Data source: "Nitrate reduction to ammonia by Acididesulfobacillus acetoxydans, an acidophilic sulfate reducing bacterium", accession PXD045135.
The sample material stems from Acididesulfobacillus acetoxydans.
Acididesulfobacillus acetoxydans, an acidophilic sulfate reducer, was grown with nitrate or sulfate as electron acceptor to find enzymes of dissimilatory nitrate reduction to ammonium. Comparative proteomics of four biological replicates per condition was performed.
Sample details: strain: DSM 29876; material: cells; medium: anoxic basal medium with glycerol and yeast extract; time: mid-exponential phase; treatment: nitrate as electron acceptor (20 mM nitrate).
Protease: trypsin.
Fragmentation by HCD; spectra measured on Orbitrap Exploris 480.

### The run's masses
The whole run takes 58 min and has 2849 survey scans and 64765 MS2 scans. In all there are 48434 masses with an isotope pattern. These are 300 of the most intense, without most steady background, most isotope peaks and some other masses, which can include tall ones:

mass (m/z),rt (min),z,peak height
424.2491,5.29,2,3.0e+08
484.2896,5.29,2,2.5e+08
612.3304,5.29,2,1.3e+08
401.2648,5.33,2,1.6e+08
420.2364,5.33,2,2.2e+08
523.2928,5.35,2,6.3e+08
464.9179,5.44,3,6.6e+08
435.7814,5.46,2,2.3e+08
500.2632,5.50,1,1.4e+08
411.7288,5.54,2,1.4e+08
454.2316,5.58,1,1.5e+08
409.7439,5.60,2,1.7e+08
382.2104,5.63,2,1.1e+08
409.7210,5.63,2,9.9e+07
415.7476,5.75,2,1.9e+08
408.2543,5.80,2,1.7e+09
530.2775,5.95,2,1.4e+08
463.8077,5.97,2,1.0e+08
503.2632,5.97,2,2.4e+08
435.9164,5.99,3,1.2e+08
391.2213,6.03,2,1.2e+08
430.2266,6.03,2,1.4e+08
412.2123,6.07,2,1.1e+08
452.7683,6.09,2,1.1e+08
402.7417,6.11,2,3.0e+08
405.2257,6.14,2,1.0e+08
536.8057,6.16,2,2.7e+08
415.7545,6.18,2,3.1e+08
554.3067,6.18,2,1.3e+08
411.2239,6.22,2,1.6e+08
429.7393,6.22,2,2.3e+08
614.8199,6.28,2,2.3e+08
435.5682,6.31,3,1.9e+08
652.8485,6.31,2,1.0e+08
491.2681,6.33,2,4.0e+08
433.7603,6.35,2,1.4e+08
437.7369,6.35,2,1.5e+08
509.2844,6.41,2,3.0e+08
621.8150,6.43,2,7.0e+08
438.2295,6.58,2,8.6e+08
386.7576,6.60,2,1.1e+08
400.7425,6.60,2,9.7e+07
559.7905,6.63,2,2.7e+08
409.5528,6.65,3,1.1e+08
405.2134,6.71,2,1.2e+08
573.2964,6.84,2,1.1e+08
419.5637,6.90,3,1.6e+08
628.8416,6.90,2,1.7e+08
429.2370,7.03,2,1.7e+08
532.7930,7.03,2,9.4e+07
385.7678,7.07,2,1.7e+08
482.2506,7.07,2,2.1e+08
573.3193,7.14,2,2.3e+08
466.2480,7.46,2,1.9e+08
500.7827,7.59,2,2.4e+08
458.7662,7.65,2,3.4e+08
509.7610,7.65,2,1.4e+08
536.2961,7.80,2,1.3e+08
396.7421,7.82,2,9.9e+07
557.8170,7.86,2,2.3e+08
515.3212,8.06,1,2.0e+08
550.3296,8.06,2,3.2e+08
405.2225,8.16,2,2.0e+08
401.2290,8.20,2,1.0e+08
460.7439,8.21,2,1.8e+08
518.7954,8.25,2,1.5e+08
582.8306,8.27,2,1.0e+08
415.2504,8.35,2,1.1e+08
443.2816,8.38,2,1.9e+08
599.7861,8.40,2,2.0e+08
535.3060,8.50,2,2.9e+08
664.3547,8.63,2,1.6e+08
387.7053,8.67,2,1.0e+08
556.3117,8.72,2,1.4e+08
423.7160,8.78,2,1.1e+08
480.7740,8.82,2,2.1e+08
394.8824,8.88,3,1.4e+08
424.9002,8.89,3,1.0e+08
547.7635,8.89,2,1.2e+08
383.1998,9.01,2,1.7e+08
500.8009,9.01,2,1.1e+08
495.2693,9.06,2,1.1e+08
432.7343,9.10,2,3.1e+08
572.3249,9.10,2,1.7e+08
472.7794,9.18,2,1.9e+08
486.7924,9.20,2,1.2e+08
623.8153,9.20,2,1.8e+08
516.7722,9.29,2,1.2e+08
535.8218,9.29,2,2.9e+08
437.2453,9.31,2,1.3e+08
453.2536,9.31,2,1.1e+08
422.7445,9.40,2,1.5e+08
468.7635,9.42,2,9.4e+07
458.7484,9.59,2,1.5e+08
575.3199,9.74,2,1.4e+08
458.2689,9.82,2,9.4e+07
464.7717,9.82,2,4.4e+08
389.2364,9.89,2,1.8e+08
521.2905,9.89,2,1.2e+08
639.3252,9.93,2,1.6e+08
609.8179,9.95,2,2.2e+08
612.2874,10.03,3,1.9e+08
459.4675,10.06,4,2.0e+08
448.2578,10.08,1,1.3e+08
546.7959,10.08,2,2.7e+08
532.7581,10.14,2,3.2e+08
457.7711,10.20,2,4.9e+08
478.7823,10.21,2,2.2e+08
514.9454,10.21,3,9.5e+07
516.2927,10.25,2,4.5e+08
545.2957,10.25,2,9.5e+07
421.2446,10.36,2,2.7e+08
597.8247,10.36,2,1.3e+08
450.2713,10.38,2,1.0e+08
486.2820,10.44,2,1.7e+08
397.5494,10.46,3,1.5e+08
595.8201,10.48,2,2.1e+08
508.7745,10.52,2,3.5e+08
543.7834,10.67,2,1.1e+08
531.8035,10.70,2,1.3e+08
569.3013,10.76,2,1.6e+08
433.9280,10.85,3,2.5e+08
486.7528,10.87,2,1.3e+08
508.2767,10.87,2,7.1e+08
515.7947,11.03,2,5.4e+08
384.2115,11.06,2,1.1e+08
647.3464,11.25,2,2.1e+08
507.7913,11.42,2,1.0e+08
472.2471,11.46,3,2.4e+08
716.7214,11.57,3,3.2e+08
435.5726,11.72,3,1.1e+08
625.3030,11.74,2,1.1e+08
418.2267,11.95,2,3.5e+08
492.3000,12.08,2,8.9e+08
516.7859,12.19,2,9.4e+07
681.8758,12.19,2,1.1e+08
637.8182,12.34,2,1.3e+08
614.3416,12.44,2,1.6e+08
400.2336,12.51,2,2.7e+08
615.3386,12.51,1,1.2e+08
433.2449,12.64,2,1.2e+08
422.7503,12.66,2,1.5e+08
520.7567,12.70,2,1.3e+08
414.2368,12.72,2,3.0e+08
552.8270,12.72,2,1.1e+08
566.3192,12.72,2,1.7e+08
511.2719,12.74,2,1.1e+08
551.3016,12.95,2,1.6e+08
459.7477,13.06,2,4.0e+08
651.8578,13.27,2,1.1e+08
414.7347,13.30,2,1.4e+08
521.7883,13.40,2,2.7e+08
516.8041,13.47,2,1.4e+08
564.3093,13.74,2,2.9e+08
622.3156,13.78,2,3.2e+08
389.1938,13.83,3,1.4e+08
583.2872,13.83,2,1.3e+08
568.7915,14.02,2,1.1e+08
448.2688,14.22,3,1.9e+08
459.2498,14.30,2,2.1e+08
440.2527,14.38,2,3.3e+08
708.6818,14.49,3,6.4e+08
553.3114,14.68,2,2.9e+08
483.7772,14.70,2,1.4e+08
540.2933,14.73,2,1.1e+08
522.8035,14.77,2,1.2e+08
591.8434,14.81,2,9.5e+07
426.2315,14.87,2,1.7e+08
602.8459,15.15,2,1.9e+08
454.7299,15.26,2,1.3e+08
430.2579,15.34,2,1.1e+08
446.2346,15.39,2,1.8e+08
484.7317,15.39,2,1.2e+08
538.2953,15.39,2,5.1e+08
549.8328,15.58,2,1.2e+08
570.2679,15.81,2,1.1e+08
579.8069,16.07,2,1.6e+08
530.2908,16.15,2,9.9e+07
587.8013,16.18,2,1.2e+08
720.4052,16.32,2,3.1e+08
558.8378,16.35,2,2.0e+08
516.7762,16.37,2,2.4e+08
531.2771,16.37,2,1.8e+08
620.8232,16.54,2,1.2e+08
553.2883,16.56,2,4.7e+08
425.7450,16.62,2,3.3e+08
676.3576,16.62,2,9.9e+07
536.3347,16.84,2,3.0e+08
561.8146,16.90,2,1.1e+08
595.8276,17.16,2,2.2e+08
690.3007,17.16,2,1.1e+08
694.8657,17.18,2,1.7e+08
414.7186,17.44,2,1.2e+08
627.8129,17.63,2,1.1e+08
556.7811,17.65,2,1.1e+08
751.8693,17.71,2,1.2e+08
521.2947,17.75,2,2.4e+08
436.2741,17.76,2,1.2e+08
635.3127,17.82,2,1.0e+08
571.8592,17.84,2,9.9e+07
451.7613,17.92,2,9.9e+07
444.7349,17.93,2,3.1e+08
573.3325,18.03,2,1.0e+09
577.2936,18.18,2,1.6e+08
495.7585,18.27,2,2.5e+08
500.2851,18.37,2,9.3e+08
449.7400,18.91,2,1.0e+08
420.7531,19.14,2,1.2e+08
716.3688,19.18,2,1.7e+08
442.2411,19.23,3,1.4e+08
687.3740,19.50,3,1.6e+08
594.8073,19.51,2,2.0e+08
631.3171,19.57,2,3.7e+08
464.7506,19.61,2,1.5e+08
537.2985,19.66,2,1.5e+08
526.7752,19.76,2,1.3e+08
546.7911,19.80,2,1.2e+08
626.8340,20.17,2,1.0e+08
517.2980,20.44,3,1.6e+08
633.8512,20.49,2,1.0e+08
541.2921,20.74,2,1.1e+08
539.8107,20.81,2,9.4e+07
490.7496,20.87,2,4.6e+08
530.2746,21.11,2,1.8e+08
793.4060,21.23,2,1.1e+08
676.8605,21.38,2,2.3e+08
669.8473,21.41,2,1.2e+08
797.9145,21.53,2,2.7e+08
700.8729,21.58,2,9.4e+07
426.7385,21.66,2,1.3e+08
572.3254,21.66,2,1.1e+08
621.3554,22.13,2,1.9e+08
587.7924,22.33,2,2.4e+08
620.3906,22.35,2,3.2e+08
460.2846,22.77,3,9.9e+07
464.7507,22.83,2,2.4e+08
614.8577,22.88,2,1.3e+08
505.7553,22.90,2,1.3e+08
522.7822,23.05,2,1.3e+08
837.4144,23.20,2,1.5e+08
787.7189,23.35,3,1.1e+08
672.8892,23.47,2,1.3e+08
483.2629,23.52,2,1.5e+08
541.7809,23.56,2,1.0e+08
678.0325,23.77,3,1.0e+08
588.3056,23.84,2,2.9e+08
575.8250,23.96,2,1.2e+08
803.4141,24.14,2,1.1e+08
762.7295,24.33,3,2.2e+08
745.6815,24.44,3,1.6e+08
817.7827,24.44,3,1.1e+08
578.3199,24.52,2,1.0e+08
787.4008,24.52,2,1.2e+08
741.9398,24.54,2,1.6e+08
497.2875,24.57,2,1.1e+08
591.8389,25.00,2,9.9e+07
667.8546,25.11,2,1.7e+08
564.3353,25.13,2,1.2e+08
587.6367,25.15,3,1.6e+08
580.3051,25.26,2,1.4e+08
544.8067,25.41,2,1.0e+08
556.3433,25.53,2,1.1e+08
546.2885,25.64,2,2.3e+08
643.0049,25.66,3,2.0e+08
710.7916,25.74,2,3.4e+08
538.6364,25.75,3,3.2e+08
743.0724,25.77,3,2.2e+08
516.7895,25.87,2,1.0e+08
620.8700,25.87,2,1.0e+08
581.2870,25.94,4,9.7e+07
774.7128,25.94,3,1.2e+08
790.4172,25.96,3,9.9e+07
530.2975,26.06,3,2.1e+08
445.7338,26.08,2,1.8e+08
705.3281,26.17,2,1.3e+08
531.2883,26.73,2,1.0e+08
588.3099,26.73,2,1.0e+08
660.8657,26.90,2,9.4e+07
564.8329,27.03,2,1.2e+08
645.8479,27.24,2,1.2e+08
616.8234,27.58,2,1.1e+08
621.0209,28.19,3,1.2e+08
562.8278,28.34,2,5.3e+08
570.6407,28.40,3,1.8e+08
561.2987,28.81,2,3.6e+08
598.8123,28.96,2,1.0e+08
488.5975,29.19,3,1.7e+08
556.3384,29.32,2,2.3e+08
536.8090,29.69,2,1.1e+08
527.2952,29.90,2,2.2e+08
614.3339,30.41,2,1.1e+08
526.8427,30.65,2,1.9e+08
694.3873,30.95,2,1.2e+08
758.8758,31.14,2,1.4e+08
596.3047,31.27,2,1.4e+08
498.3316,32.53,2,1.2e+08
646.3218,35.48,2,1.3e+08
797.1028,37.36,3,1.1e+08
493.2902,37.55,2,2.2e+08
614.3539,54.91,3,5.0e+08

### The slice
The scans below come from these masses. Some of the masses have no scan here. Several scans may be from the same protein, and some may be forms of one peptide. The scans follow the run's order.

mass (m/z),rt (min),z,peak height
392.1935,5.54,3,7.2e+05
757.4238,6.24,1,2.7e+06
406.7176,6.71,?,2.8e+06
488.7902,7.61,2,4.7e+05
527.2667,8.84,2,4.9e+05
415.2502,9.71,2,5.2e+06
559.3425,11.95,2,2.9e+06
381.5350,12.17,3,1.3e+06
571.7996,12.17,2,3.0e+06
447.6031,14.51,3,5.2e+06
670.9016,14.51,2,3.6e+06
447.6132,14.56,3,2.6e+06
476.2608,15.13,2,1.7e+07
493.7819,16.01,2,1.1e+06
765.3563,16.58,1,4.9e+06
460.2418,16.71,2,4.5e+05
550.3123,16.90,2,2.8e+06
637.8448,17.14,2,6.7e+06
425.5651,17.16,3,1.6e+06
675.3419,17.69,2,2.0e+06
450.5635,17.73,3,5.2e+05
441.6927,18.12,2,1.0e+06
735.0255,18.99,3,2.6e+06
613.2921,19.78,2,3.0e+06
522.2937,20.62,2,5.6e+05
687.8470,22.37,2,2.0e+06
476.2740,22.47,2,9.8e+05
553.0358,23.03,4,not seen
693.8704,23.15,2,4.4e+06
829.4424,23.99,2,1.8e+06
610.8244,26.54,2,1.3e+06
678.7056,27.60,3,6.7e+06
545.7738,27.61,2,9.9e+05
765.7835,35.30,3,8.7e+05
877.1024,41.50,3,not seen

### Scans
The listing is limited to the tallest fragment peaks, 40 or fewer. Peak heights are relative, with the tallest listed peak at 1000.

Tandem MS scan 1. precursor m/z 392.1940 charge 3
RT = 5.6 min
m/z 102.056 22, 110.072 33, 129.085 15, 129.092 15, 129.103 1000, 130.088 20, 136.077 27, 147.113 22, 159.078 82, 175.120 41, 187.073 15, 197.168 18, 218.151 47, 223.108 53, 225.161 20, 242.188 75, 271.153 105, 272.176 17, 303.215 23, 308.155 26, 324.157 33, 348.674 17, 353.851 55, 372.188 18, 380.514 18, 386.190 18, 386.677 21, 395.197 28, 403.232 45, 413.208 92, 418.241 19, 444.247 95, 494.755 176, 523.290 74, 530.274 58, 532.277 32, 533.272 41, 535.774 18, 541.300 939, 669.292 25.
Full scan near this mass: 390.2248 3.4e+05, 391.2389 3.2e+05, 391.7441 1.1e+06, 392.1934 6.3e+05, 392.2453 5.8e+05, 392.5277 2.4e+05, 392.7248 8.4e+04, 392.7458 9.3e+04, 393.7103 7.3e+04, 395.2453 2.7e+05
Peak labels: 175.120 y1+ +R; 403.232 y3+ +VE; 532.277 y4+ +E; 494.755 y7++ +YRH; 530.274 y8++ +A; 353.851 y8+++; 187.073 b2+ +DA; 386.677 b6++; 159.078 a2+; 386.190 precursor-H2O+++; 102.056 imm(E); 110.072 imm(H); 136.077 imm(Y)
Rank 1: DAYRHEVER
Probability: 0.99

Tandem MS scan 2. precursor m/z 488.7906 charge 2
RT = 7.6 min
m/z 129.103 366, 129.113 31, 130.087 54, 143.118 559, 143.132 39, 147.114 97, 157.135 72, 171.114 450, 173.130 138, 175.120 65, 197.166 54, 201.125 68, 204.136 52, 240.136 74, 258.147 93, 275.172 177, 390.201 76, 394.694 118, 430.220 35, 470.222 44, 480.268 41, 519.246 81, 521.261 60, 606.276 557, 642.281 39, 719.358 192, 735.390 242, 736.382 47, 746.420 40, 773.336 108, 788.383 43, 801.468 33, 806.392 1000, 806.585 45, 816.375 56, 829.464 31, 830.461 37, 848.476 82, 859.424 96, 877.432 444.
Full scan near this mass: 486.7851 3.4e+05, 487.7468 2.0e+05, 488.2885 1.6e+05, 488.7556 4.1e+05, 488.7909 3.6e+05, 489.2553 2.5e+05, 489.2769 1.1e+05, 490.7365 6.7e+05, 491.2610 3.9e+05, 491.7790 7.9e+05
Peak labels: 147.114 y1+ +K; 204.136 y2+ +G; 521.261 y5+ +TSE; 735.390 y7+ +TL; 848.476 y8+ +I; 830.461 b8+; 129.103 y1-H2O+; 130.087 y1-NH3+; 480.268 precursor-NH3++
Rank 1: KITLTSEGK
Probability: 0.90
Likely interfering peptide: VASLSEDGAK, 2+, precursor 488.75. Ions: 171.114 b2+; 258.147 b3+; 275.172 y3+; 390.201 y4+; 519.246 y5+; 606.276 y6+; 719.358 y7+; 806.392 y8+; 877.432 y9+

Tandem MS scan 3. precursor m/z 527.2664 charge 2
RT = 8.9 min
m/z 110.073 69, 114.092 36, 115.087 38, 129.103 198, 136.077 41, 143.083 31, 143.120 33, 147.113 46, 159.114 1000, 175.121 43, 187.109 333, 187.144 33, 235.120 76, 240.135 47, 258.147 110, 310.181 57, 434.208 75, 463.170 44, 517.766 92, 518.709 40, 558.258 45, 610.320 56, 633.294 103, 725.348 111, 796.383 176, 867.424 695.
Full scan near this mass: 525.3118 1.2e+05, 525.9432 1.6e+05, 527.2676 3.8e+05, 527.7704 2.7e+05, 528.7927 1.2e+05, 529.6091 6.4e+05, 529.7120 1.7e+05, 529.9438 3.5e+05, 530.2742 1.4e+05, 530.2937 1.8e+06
Peak labels: 147.113 y1+ +K; 310.181 y2+ +Y; 610.320 y5+ +NSV; 725.348 y6+ +D; 796.383 y7+ +A; 867.424 y8+ +A; 434.208 y8++; 187.109 b2+ +SV; 258.147 b3+ +A; 558.258 b6+ +ADN; 129.103 y1-H2O+; 240.135 b3-H2O+; 159.114 a2+; 115.087 internal AA-CO; 143.083 internal AA; 136.077 imm(Y)
Rank 1: SVAADNSVYK
Probability: 0.99

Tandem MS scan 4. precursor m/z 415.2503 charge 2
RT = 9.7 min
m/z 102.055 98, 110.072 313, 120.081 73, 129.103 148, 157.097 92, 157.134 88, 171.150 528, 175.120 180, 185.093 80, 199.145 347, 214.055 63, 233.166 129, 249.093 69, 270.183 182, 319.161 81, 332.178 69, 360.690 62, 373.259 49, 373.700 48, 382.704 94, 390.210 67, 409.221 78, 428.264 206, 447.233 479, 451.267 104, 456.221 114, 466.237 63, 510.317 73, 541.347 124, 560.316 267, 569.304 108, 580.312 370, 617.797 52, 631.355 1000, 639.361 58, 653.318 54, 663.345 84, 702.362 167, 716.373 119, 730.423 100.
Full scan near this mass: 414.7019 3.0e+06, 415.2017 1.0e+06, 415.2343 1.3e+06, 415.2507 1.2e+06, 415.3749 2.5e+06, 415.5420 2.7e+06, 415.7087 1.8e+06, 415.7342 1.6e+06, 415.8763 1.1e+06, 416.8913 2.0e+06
Peak labels: 175.120 y1+ +R; 390.210 y4+ +GTG; 447.233 y5+ +G; 560.316 y6+ +L; 631.355 y7+ +A; 730.423 y8+ +V; 199.145 b2+ +VV; 270.183 b3+ +A; 171.150 a2+
Rank 1: VVALGGTGR
Probability: 0.99

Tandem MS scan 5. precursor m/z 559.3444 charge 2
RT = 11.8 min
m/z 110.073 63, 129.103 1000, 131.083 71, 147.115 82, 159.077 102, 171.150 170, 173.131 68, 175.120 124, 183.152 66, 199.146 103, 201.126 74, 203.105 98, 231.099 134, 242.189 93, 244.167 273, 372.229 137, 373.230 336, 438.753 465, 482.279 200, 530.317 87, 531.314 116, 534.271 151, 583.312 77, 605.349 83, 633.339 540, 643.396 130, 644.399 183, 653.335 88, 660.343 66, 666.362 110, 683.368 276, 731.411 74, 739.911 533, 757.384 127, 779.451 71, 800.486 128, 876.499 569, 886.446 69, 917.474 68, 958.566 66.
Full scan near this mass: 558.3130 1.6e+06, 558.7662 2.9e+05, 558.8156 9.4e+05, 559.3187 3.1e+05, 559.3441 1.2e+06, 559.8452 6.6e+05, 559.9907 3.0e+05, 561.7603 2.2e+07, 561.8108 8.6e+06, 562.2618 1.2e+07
Peak labels: 147.115 y1+ +K; 244.167 y2+ +P; 666.362 y6+; 779.451 y7+ +L; 876.499 y8+ +P; 438.753 y8++; 242.189 b2+ +KI; 129.103 y1-H2O+; 534.271 internal PLADH; 633.339 internal PLADHV; 110.073 imm(H)
Rank 1: KIPLADHVPK
Probability: 0.99

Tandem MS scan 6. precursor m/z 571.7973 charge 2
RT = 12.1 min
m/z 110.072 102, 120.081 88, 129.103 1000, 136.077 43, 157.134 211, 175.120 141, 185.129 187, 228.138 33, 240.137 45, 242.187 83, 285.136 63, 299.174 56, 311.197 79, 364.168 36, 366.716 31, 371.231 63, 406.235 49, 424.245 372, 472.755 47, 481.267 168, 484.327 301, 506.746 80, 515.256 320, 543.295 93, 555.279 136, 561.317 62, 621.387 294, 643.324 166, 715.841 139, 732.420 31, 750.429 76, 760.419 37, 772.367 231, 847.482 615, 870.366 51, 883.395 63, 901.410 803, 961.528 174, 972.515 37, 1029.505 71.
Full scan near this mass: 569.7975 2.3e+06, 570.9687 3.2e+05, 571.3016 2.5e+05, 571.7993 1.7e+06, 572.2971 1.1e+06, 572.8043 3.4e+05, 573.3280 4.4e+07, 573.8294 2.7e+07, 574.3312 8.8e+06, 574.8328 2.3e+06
Peak labels: 175.120 y1+ +R; 643.324 y5+; 772.367 y6+ +E; 901.410 y7+ +E; 1029.505 y8+ +K; 515.256 y8++; 242.187 b2+ +IK; 371.231 b3+ +E; 883.395 y7-H2O+; 506.746 y8-NH3++; 120.081 imm(F); 136.077 imm(Y)
Rank 1: IKEESFYAR
Probability: 0.99

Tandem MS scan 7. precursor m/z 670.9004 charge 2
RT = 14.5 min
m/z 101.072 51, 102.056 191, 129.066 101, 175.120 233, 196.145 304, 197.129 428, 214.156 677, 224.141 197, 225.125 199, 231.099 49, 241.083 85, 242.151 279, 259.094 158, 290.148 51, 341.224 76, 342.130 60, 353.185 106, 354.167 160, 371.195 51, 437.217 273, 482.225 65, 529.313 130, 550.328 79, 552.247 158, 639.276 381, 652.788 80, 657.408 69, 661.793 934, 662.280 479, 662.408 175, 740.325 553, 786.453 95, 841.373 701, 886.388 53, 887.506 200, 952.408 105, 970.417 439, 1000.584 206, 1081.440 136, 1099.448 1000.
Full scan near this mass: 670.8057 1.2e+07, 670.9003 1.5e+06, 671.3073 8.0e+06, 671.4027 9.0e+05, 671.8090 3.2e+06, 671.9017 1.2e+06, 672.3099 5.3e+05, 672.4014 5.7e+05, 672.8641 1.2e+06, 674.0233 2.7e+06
Peak labels: 175.120 y1+ +R; 529.313 y5+; 657.408 y6+ +K; 786.453 y7+ +E; 887.506 y8+ +T; 1000.584 y9+ +L; 550.328 y10++ +V; 242.151 b2+ +QL; 341.224 b3+ +V; 224.141 b2-H2O+; 225.125 b2-NH3+; 101.072 a1+; 214.156 a2+; 102.056 imm(E)
Rank 1: QLVLTEKPSVAR
Probability: 0.99
Likely interfering peptide: QIEETTSDFDR, 2+, precursor 670.81. Ions: 290.148 y2+; 371.195 b3+; 437.217 y3+; 552.247 y4+; 639.276 y5+; 740.325 y6+; 841.373 y7+; 970.417 y8+

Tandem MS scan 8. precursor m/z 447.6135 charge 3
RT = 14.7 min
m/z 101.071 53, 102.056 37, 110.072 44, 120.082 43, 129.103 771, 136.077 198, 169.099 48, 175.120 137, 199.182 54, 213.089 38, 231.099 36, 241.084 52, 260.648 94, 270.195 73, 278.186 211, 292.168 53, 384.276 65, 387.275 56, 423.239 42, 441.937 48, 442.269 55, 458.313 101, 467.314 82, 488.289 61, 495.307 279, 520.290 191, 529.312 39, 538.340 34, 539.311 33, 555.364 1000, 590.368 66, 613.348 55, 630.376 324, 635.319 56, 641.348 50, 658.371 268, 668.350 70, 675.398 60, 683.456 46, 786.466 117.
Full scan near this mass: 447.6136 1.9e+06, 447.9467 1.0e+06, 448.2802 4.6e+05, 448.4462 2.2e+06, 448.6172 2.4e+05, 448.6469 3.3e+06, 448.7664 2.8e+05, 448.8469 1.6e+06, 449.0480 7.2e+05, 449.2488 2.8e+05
Peak labels: 175.120 y1+ +R; 387.275 y3+ +VL; 458.313 y4+ +A; 555.364 y5+ +P; 278.186 y5++; 683.456 y6+ +K; 270.195 b2+ +RL; 495.307 b4+ +PQ; 658.371 b5+ +Y; 786.466 b6+ +K; 538.340 y5-NH3+; 641.348 b5-NH3+; 467.314 a4+; 630.376 a5+; 441.937 precursor-NH3+++; 169.099 internal PA; 292.168 internal YK; 101.071 imm(Q); 136.077 imm(Y); 442.269 precursor-NH3+++ M+1
Rank 1: RLPQYKPAVLR
Probability: 0.99

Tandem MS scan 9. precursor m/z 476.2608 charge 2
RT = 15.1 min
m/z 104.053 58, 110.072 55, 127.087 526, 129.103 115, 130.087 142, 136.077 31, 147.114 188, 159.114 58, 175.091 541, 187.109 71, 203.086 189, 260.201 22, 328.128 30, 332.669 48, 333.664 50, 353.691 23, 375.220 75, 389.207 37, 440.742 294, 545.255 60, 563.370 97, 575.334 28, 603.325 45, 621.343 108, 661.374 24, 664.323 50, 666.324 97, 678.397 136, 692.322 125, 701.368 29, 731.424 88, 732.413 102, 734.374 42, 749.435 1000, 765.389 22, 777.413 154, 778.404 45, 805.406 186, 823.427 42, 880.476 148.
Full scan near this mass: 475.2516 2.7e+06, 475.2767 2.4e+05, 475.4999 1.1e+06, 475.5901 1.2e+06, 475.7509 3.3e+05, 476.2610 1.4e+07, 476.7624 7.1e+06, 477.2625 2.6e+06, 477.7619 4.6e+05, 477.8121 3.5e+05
Peak labels: 147.114 y1+ +K; 260.201 y2+ +L; 563.370 y4+ +RF; 678.397 y5+ +D; 749.435 y6+ +A; 375.220 y6++; 880.476 y7+ +M; 440.742 y7++; 203.086 b2+ +AM; 545.255 b5+ +ADR; 692.322 b6+ +F; 805.406 b7+ +L; 129.103 y1-H2O+; 130.087 y1-NH3+; 661.374 y5-NH3+; 731.424 y6-H2O+; 732.413 y6-NH3+; 175.091 a2+; 664.323 a6+; 777.413 a7+; 104.053 imm(M)
Rank 1: AMADRFLK
Probability: 0.99

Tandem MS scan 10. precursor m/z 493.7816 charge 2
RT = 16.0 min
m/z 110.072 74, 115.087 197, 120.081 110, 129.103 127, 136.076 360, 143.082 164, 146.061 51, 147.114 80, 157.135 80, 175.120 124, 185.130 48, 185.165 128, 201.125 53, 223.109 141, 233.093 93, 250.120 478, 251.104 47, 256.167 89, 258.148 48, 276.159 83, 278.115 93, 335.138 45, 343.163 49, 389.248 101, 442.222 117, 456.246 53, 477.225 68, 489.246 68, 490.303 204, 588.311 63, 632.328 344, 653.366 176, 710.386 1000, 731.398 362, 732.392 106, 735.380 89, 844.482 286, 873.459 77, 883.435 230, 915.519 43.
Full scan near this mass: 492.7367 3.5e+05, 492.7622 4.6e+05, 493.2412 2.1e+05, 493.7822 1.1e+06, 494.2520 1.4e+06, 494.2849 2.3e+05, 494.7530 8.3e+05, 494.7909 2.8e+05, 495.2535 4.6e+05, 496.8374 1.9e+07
Peak labels: 147.114 y1+ +K; 276.159 y2+ +E; 632.328 y5+ +NEI; 731.398 y6+ +V; 844.482 y7+ +L; 915.519 y8+ +A; 143.082 b2+ +AA; 256.167 b3+ +L; 129.103 y1-H2O+; 258.148 y2-H2O+; 115.087 a2+; 343.163 internal VNE; 456.246 internal LVNE
Rank 1: AALVNEIEK
Probability: 0.99
Likely interfering peptide: NYGYTLTR, 2+, precursor 494.25. Ions: 175.120 y1+; 278.115 b2+; 335.138 b3+; 490.303 y4+; 653.366 y5+; 710.386 y6+

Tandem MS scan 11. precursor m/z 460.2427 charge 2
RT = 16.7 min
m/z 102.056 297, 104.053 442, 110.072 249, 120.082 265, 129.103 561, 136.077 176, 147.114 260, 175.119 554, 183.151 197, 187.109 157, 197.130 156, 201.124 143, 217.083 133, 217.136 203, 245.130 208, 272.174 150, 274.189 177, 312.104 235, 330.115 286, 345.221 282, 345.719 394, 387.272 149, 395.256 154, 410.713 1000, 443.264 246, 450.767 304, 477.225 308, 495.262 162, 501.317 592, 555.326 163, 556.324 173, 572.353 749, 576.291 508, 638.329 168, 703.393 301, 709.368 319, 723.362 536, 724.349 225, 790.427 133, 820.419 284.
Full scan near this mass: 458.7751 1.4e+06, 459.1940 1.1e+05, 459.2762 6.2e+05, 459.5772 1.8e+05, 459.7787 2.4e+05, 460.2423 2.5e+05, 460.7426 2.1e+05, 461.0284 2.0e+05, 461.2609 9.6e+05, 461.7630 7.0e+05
Peak labels: 175.119 y1+ +R; 274.189 y2+ +V; 387.272 y3+ +L; 501.317 y4+ +N; 572.353 y5+ +A; 703.393 y6+ +M; 790.427 y7+ +S; 217.083 b2+ +ES; 555.326 y5-NH3+; 330.115 b3-H2O+; 102.056 a1+; 104.053 imm(M)
Rank 1: ESMANLVR
Probability: 0.99

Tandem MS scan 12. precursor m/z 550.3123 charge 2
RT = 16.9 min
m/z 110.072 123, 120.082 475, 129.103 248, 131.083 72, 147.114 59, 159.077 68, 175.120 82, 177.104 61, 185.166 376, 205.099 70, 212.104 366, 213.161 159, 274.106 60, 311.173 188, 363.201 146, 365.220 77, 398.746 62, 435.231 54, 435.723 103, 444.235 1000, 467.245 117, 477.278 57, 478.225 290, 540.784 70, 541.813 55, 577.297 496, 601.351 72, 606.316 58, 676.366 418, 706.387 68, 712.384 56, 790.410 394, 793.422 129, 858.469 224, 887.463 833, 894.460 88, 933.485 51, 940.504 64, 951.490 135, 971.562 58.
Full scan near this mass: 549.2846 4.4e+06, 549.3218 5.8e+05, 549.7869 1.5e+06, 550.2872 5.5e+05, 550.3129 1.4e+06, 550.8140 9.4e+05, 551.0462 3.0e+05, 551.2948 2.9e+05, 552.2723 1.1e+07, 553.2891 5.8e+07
Peak labels: 175.120 y1+ +R; 363.201 y3+ +TS; 478.225 y4+ +D; 577.297 y5+ +V; 676.366 y6+ +V; 790.410 y7+ +N; 887.463 y8+ +P; 444.235 y8++; 213.161 b2+ +VL; 435.231 y8-H2O++; 435.723 y8-NH3++; 185.166 a2+; 212.104 internal PN; 311.173 internal PNV
Rank 1: VLPNVVDTSR
Probability: 0.99

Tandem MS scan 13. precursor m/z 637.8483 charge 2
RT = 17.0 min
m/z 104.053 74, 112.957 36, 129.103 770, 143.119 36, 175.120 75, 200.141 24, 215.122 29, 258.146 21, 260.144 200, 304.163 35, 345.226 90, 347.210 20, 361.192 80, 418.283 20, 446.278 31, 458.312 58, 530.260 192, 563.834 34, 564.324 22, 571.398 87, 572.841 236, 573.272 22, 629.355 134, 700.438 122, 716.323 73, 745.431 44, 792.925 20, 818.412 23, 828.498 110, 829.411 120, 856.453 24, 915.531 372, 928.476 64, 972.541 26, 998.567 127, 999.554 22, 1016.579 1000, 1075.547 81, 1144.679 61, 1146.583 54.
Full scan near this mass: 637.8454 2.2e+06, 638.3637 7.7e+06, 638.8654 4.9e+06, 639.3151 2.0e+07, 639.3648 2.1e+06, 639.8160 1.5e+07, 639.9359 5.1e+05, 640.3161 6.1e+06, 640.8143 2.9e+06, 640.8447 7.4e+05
Peak labels: 175.120 y1+ +R; 304.163 y2+ +E; 530.260 y4+ +PE; 716.323 y6+ +AD; 829.411 y7+ +L; 928.476 y8+ +V; 1075.547 y9+ +F; 1146.583 y10+ +A; 200.141 b2+ +KA; 347.210 b3+ +F; 446.278 b4+ +V; 745.431 b7+ +LAD; 418.283 a4+
Rank 1: KAFVLADPEER
Probability: 0.99
Likely interfering peptide: MKTSQEIIGLR, 2+, precursor 638.36. Ions: 260.144 b2+; 345.226 y3+; 361.192 b3+; 458.312 y4+; 571.398 y5+; 700.438 y6+; 818.412 b7+; 828.498 y7+; 915.531 y8+; 1016.579 y9+; 1144.679 y10+

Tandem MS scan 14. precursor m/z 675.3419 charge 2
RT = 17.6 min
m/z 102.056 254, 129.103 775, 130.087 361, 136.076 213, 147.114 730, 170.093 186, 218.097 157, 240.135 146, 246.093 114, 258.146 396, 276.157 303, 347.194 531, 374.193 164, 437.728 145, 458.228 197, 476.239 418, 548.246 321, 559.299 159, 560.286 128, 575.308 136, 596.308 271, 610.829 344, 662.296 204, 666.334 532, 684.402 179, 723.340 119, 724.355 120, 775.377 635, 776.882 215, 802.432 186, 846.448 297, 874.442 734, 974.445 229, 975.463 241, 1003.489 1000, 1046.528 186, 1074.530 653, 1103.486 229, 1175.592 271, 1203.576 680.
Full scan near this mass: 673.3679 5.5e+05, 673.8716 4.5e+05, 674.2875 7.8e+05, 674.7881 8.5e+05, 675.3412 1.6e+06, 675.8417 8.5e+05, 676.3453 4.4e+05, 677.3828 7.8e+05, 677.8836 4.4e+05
Peak labels: 147.114 y1+ +K; 276.157 y2+ +E; 347.194 y3+ +A; 476.239 y4+ +E; 575.308 y5+ +V; 802.432 y7+ +NL; 610.829 y10++ +RFD; 548.246 b4+; 662.296 b5+ +N; 775.377 b6+ +L; 874.442 b7+ +V; 437.728 b7++; 1003.489 b8+ +E; 1074.530 b9+ +A; 1203.576 b10+ +E; 129.103 y1-H2O+; 130.087 y1-NH3+; 258.146 y2-H2O+; 458.228 y4-H2O+; 1046.528 y9-H2O+; 102.056 a1+; 846.448 a7+; 666.334 precursor-H2O++
Rank 1: ERFDNLVEAEK
Probability: 0.99

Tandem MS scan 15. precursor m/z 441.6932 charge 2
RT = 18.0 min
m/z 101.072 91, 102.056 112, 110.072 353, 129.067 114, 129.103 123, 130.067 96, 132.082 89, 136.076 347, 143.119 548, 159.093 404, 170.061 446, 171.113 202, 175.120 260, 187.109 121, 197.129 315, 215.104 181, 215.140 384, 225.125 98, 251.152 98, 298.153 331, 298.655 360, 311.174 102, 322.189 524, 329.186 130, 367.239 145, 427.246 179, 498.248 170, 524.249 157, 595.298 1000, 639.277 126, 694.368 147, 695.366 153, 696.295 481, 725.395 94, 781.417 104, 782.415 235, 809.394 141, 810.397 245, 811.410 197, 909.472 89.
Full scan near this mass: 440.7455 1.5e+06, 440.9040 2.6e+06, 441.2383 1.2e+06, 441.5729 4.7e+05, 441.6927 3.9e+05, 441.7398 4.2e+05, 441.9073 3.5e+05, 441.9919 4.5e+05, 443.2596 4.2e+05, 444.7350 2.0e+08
Peak labels: 175.120 y1+ +R; 322.189 y2+ +F; 524.249 y4+ +SD; 639.277 y5+ +D; 696.295 y6+ +G; 159.093 imm(W)
Rank 1: WGDSDFR
Probability: 0.99
Likely interfering peptide: EIGIVDVPGHER, 3+, precursor 440.90. Ions: 498.248 y4+; 595.298 y5+; 694.368 y6+; 809.394 y7+

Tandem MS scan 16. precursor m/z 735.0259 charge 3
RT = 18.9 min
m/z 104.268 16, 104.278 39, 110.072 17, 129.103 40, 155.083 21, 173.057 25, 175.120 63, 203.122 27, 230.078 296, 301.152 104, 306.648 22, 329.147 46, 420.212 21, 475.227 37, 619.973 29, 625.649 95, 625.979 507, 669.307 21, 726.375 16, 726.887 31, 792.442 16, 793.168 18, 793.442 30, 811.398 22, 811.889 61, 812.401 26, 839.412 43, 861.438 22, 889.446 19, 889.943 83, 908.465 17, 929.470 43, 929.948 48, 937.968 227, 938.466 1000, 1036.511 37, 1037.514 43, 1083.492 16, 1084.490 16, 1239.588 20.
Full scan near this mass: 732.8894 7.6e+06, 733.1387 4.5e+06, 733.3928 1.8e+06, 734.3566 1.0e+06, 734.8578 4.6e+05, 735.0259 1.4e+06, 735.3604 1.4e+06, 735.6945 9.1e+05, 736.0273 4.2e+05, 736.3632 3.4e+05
Peak labels: 175.120 y1+ +R; 475.227 y5+; 306.648 y6++ +H; 669.307 y7+ +G; 839.412 y9+ +GL; 420.212 y9++; 1083.492 y11+ +ED; 811.398 y16++; 889.446 y18++ +GV; 937.968 y19++ +P; 173.057 b2+ +DG; 230.078 b3+ +G; 329.147 b4+ +V; 301.152 a4+; 110.072 imm(H); 1084.490 y11+ M+1
Rank 1: DGGVPGVGLRPDEDGLGHGGADR
Probability: 0.99

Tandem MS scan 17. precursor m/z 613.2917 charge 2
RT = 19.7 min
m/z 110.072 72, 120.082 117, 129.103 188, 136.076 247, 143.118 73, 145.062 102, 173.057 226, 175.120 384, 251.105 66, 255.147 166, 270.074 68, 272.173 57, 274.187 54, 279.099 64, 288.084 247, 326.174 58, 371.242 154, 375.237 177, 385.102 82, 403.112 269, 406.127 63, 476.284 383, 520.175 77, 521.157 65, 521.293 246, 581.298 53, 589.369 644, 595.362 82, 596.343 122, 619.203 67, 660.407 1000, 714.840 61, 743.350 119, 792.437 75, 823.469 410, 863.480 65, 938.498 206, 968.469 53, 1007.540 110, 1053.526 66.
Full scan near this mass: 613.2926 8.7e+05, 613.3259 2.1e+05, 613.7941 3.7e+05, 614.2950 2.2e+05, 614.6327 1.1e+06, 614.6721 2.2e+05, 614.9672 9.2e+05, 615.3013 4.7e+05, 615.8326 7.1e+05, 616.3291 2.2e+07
Peak labels: 175.120 y1+ +R; 274.187 y2+ +V; 375.237 y3+ +T; 476.284 y4+ +T; 589.369 y5+ +L; 660.407 y6+ +A; 823.469 y7+ +Y; 938.498 y8+ +D; 1053.526 y9+ +D; 173.057 b2+ +DG; 288.084 b3+ +D; 403.112 b4+ +D; 270.074 b3-H2O+; 385.102 b4-H2O+; 619.203 b6-H2O+; 145.062 a2+; 251.105 internal DY-CO; 279.099 internal DY; 136.076 imm(Y)
Rank 1: DGDDYALTTVR
Probability: 0.99

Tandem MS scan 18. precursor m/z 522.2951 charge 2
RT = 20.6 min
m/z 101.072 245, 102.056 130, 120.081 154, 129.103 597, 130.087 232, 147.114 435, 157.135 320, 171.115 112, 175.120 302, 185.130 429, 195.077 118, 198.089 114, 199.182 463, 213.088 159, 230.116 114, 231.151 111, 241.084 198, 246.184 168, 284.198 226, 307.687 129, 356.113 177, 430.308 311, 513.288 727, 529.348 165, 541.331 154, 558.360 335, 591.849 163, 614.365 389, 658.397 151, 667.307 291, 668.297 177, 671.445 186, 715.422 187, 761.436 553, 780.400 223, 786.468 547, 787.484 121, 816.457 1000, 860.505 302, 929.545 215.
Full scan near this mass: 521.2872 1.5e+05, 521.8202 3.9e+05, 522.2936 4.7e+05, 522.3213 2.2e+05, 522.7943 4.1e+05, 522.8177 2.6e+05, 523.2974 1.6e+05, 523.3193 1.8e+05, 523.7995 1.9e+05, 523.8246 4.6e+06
Peak labels: 147.114 y1+ +K; 246.184 y2+ +V; 430.308 y4+ +AL; 558.360 y5+ +Q; 671.445 y6+ +L; 786.468 y7+ +D; 129.103 y1-H2O+; 130.087 y1-NH3+; 541.331 y5-NH3+; 241.084 b2-NH3+; 356.113 b3-NH3+; 667.307 b6-H2O+; 668.297 b6-NH3+; 780.400 b7-H2O+; 101.072 a1+; 230.116 a2+; 513.288 precursor-H2O++; 157.135 internal AL-CO; 185.130 internal AL; 284.198 internal ALV; 102.056 imm(E)
Rank 1: QEDLQALVK
Probability: 0.99

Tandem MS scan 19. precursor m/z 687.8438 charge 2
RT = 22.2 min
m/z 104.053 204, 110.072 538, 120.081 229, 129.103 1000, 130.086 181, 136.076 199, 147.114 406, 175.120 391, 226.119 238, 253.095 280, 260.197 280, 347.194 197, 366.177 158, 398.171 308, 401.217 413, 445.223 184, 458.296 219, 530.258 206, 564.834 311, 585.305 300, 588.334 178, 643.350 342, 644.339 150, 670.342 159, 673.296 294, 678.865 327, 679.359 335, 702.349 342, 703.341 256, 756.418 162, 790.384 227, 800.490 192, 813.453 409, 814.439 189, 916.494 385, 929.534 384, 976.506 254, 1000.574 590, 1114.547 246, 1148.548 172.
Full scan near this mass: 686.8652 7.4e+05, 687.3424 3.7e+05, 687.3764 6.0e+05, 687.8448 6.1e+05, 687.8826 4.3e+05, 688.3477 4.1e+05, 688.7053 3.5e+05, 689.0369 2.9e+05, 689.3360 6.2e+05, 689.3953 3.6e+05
Peak labels: none made
Rank 1: unknown
Seems to contain ions of: MNKAELVAAVAEK, 2+, precursor 687.38. Ions: 147.114 y1+; 347.194 y3+; 445.223 b4+; 588.334 y6+; 800.490 y8+; 929.534 y9+; 1000.574 y10+

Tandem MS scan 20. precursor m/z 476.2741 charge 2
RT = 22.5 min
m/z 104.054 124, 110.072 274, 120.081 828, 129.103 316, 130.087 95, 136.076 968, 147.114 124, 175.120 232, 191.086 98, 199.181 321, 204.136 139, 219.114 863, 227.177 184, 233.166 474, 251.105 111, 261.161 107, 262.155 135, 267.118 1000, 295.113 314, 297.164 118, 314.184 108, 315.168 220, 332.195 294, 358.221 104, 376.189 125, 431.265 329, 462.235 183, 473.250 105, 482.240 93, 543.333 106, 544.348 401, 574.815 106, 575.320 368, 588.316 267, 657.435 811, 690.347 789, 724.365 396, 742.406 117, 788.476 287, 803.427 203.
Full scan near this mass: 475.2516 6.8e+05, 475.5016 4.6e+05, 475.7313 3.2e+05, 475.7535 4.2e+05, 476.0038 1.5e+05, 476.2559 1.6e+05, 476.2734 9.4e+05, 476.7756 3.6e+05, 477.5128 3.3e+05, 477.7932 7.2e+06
Peak labels: 147.114 y1+ +K; 204.136 y2+ +G; 332.195 y3+ +Q; 431.265 y4+ +V; 544.348 y5+ +L; 657.435 y6+ +L; 788.476 y7+ +M; 295.113 b2+ +YM; 129.103 y1-H2O+; 130.087 y1-NH3+; 314.184 y3-H2O+; 315.168 y3-NH3+; 267.118 a2+; 199.181 internal LL-CO; 227.177 internal LL; 358.221 internal MLL; 104.054 imm(M); 136.076 imm(Y)
Rank 1: YMLLVQGK
Probability: 0.99
Likely interfering peptide: FLDLAESR, 2+, precursor 475.75. Ions: 175.120 y1+; 261.161 b2+; 262.155 y2+; 376.189 b3+; 462.235 y4+; 575.320 y5+; 690.347 y6+; 803.427 y7+

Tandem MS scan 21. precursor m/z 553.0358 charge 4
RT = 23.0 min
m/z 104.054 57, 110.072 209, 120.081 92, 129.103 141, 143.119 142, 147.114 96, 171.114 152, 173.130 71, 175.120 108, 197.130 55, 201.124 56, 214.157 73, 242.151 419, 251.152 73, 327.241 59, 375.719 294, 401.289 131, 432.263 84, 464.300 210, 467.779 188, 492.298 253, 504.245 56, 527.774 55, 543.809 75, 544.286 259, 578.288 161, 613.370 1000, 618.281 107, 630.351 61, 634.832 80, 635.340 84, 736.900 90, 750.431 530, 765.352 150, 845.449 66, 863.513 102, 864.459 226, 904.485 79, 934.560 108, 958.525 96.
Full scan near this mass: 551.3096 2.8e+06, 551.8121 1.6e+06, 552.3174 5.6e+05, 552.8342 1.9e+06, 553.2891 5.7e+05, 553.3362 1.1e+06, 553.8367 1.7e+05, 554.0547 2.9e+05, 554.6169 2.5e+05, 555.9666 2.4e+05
Peak labels: 175.120 y1+ +R; 634.832 y10++; 527.774 b9++; 578.288 b10++ +T; 104.054 imm(M); 110.072 imm(H); 635.340 y10++ M+1
Rank 1: YMHLPEAVITTPMREHQR
Probability: 0.60
Likely interfering peptide: GLALHPDLLR, 2+, precursor 552.83. Ions: 171.114 b2+; 242.151 b3+; 401.289 y3+; 613.370 y5+; 863.513 y7+

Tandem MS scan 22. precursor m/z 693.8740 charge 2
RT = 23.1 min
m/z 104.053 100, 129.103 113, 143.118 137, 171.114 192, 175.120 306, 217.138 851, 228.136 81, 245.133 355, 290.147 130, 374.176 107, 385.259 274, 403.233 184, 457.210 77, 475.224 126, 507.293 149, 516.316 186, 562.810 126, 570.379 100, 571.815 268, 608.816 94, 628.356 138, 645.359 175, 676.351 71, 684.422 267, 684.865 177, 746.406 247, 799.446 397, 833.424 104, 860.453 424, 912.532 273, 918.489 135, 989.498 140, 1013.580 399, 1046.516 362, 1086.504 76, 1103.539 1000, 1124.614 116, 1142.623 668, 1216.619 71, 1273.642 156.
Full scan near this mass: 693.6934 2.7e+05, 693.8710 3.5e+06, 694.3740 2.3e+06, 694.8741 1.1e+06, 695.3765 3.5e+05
Peak labels: 175.120 y1+ +R; 290.147 y2+ +D; 403.233 y3+ +I; 516.316 y4+ +I; 645.359 y5+ +E; 746.406 y6+ +T; 860.453 y7+ +N; 989.498 y8+ +E; 1046.516 y9+ +G; 1103.539 y10+ +G; 1216.619 y11+ +L; 608.816 y11++; 1273.642 y12+ +G; 171.114 b2+ +LG; 1086.504 y10-NH3+; 143.118 a2+; 684.865 precursor-H2O++; 228.136 internal GLG
Rank 1: LGLGGENTEIIDR
Probability: 0.90

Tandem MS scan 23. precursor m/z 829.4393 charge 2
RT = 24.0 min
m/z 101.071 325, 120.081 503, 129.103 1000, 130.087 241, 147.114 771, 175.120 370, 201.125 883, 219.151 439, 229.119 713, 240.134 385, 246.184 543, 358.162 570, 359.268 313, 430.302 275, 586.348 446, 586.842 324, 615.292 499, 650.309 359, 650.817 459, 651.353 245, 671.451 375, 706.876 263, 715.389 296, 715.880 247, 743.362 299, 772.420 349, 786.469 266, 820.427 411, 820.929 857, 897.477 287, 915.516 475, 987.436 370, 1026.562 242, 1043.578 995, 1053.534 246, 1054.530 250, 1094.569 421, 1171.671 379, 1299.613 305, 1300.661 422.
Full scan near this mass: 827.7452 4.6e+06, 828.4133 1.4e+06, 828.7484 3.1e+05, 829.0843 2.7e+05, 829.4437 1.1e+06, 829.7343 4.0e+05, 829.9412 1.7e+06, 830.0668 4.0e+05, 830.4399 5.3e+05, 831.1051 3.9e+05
Relative to scan 18, this peptide measures about 614.29 Da heavier. The peaks in common include scan 18's y1+, y2+, y4+, y6+ and y7+.
Peak labels: 147.114 y1+ +K; 246.184 y2+ +V; 359.268 y3+ +L; 430.302 y4+ +A; 671.451 y6+ +LQ; 786.469 y7+ +D; 915.516 y8+ +E; 1043.578 y9+ +Q; 1171.671 y10+ +K; 586.348 y10++; 715.389 y12++ +EE; 229.119 b2+ +DL; 358.162 b3+ +E; 615.292 b5+ +EK; 743.362 b6+ +Q; 987.436 b8+ +ED; 1299.613 b11+ +LQA; 650.309 b11++; 129.103 y1-H2O+; 130.087 y1-NH3+; 1026.562 y9-NH3+; 706.876 y12-NH3++; 201.125 a2+; 820.427 precursor-H2O++; 820.929 precursor-NH3++; 101.071 imm(Q); 650.817 b11++ M+1
Rank 1: DLEEKQEDLQALVK
Probability: 0.99

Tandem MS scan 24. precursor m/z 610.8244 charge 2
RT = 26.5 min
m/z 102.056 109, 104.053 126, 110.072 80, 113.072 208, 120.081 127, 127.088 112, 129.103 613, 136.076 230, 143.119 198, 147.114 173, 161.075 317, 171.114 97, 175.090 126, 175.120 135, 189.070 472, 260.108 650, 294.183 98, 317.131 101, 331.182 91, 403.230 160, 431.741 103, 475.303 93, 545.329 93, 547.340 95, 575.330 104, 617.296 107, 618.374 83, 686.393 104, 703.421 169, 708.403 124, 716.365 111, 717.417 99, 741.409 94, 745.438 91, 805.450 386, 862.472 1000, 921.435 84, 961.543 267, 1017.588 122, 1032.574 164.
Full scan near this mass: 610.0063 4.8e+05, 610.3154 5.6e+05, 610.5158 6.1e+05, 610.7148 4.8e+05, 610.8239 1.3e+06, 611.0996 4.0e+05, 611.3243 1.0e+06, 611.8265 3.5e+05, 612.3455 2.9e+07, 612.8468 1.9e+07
Peak labels: 147.114 y1+ +K; 545.329 y5+; 708.403 y6+ +Y; 805.450 y7+ +P; 403.230 y7++; 862.472 y8+ +G; 431.741 y8++; 961.543 y9+ +V; 1032.574 y10+ +A; 189.070 b2+ +GM; 260.108 b3+ +A; 129.103 y1-H2O+; 161.075 a2+; 143.119 internal AV-CO; 171.114 internal AV; 104.053 imm(M); 136.076 imm(Y)
Rank 1: GMAVGPYADLVK
Probability: 0.99

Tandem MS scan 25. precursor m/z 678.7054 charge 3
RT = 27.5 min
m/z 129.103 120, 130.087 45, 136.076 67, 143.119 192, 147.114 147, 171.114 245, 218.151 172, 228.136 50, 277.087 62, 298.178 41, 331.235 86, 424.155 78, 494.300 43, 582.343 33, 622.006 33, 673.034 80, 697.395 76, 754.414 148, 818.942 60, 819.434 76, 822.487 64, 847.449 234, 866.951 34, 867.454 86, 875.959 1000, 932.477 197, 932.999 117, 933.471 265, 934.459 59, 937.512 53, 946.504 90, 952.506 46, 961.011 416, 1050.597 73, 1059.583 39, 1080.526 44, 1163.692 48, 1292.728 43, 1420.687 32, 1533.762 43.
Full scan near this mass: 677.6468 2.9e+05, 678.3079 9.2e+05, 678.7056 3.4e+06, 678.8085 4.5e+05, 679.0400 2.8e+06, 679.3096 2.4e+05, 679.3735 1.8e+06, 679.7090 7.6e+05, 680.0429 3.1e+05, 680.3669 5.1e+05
Relative to scan 22, the neutral mass is about 647.36 Da heavier. Shared peaks include scan 22's b2+. Moved by the same mass: that scan's y1+ to 822.487 (y7+ here), y2+ to 937.512 (y8+ here), y3+ to 1050.597 (y9+ here), y4+ to 1163.692 (y10+ here), y5+ to 1292.728 (y11+ here).
Peak labels: 147.114 y1+ +K; 218.151 y2+ +A; 331.235 y3+ +L; 494.300 y4+ +Y; 822.487 y7+ +RTA; 937.512 y8+ +D; 1050.597 y9+ +I; 1163.692 y10+ +I; 582.343 y10++; 1292.728 y11+ +E; 697.395 y12++ +T; 754.414 y13++ +N; 818.942 y14++ +E; 847.449 y15++ +G; 875.959 y16++ +G; 622.006 y17+++ +L; 961.011 y18++ +G; 171.114 b2+ +LG; 129.103 y1-H2O+; 130.087 y1-NH3+; 866.951 y16-H2O++; 867.454 y16-NH3++; 952.506 y18-NH3++; 143.119 a2+; 673.034 precursor-NH3+++; 228.136 internal GLG; 136.076 imm(Y)
Rank 1: LGLGGENTEIIDRTAYLAK
Probability: 0.99

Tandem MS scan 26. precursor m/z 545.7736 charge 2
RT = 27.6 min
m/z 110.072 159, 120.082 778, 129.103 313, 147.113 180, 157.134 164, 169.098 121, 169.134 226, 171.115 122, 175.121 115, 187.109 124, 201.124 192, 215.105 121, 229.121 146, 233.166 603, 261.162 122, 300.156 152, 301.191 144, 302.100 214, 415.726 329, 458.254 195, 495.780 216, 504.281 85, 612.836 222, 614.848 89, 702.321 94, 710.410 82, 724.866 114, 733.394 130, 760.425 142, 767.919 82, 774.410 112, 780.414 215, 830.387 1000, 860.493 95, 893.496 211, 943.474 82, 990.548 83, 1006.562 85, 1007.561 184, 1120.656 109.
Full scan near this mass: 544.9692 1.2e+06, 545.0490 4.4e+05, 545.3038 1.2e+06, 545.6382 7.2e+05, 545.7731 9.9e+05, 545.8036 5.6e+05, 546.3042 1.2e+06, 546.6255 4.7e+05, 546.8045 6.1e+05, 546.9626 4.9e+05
Peak labels: 175.121 y1+ +R; 458.254 y3+ +WP; 702.321 y5+ +ED; 830.387 y7+ +GA; 943.474 y8+ +L; 261.162 b2+ +FL; 233.166 a2+; 120.082 imm(F)
Rank 1: FLGAEDWPR
Probability: 0.99

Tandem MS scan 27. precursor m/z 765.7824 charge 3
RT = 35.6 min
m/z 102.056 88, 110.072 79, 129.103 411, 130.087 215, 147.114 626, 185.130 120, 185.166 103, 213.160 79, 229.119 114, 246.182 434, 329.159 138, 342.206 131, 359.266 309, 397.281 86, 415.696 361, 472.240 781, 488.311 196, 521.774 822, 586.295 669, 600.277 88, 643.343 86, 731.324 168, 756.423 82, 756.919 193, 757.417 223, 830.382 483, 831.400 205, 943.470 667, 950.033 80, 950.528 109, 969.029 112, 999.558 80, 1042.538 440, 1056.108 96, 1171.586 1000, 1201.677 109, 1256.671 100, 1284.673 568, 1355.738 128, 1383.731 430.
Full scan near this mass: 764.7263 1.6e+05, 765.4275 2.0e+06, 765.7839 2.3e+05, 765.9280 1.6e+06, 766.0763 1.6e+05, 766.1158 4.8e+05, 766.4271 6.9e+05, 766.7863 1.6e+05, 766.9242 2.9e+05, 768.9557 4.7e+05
Against scan 23, this peptide measures about 637.46 Da heavier. Shared peaks include that scan's y1+, y2+ and y3+. Moved by the same mass, divided by the ion's charge: that scan's b11++ to 969.029 (b17++ here).
Peak labels: 147.114 y1+ +K; 246.182 y2+ +V; 359.266 y3+ +L; 950.033 y16++; 999.558 y17++ +V; 1056.108 y18++ +L; 185.130 b2+ +LA; 397.281 b4+ +LV; 969.029 b17++; 129.103 y1-H2O+; 130.087 y1-NH3+; 102.056 imm(E); 950.528 y16++ M+1
Rank 1: LALVLKDLEEKQEDLQALVK
Probability: 0.90
Likely interfering peptide: RGDAAEMVLVELVK, 2+, precursor 765.43. Ions: 329.159 b3+; 488.311 y4+; 600.277 b6+; 830.382 b8+; 943.470 b9+; 1042.538 b10+; 1171.586 b11+; 1284.673 b12+; 1383.731 b13+

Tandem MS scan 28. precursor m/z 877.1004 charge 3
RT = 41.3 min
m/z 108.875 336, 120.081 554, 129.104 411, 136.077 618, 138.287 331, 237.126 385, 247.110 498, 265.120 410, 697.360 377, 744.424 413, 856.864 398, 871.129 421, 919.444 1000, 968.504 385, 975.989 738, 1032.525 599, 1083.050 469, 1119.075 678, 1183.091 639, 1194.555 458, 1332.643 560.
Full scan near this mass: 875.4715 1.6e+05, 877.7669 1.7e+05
Peak labels: 919.444 y16++; 975.989 y17++ +L; 1032.525 y18++ +L; 1083.050 y19++ +T; 1183.091 y21++ +EA; 265.120 b2+ +YT; 247.110 b2-H2O+; 237.126 a2+; 120.081 imm(F); 136.077 imm(Y)
Rank 1: YTEATLLSAMESPGKFIEDEELR
Probability: 0.60

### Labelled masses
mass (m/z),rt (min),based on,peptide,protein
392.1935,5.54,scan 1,DAYRHEVER,Glycosyltransferase family 36 (A0A8S0WYD3)
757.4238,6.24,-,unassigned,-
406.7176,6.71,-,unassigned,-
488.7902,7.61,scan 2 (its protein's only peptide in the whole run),KITLTSEGK,LysR substrate binding domain protein (A0A8S0XZX9) (rests on one peptide)
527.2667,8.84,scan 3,SVAADNSVYK,topB
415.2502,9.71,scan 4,VVALGGTGR,Pyruvate kinase (A0A8S0XCV2)
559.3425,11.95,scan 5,KIPLADHVPK,glyS
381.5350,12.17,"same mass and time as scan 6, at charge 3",IKEESFYAR,topB
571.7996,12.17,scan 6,IKEESFYAR,topB
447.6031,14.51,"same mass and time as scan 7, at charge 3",QLVLTEKPSVAR,topB
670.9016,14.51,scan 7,QLVLTEKPSVAR,topB
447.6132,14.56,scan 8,RLPQYKPAVLR,"Glycosyltransferase subfamily 4-like, N-terminal domain protein (A0A8S0X2Z4)"
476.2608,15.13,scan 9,AMADRFLK,"Regulator of K+ conductance, C-terminal (A0A8S0WF54)"
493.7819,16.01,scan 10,AALVNEIEK,ABC-2 family transporter protein (A0A8S0X3N6)
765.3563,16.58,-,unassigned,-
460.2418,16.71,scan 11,ESMANLVR,Glycosyltransferase family 36 (A0A8S0WYD3)
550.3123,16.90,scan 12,VLPNVVDTSR,"Glycosyltransferase subfamily 4-like, N-terminal domain protein (A0A8S0X2Z4)"
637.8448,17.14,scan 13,KAFVLADPEER,glyS
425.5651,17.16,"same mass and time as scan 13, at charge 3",KAFVLADPEER,glyS
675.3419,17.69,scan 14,ERFDNLVEAEK,glyS
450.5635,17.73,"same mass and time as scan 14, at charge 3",ERFDNLVEAEK,glyS
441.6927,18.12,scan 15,WGDSDFR,glyS
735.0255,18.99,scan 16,DGGVPGVGLRPDEDGLGHGGADR,"Glycosyltransferase subfamily 4-like, N-terminal domain protein (A0A8S0X2Z4)"
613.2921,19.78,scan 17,DGDDYALTTVR,glyS
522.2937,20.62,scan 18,QEDLQALVK,glyS
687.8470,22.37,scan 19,unassigned,-
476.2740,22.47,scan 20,YMLLVQGK,topB
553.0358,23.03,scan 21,YMHLPEAVITTPMREHQR (uncertain),"glyS, if the peptide is right"
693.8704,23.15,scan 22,LGLGGENTEIIDR,glyS
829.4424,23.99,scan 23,DLEEKQEDLQALVK,glyS
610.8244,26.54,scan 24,GMAVGPYADLVK,topB
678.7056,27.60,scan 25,LGLGGENTEIIDRTAYLAK,glyS
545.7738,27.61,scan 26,FLGAEDWPR,Glycosyltransferase family 36 (A0A8S0WYD3)
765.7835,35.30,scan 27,LALVLKDLEEKQEDLQALVK,glyS
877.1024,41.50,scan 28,YTEATLLSAMESPGKFIEDEELR (uncertain),"topB, if the peptide is right"

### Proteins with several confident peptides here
- Scans 1, 11 and 26: 3 peptides of Glycosyltransferase family 36 (DEACI_2088, A0A8S0WYD3). These scans cover residues 294-302, 331-339 and 1543-1550 of its 3060 residues.
- Scans 3, 6, 7, 20 and 24: 5 peptides of DNA topoisomerase 3 (topB, A0A8S0VX17). These scans cover residues 3-14, 329-340, 411-419, 591-600 and 615-622 of its 690 residues. Scan 28 may belong here too.
- Scans 5, 13, 14, 15, 17, 18, 22, 23, 25 and 27: 10 peptides of Glycine--tRNA ligase beta subunit (glyS, A0A8S0VYY1). These scans cover residues 53-72, 149-155, 210-220, 304-314, 337-346, 377-395 and 629-639 of its 700 residues. Scan 21 may belong here too.
- Scans 8, 12 and 16: 3 peptides of Glycosyltransferase subfamily 4-like, N-terminal domain protein (DEACI_0256, A0A8S0X2Z4). These scans cover residues 183-192, 327-349 and 504-514 of its 540 residues.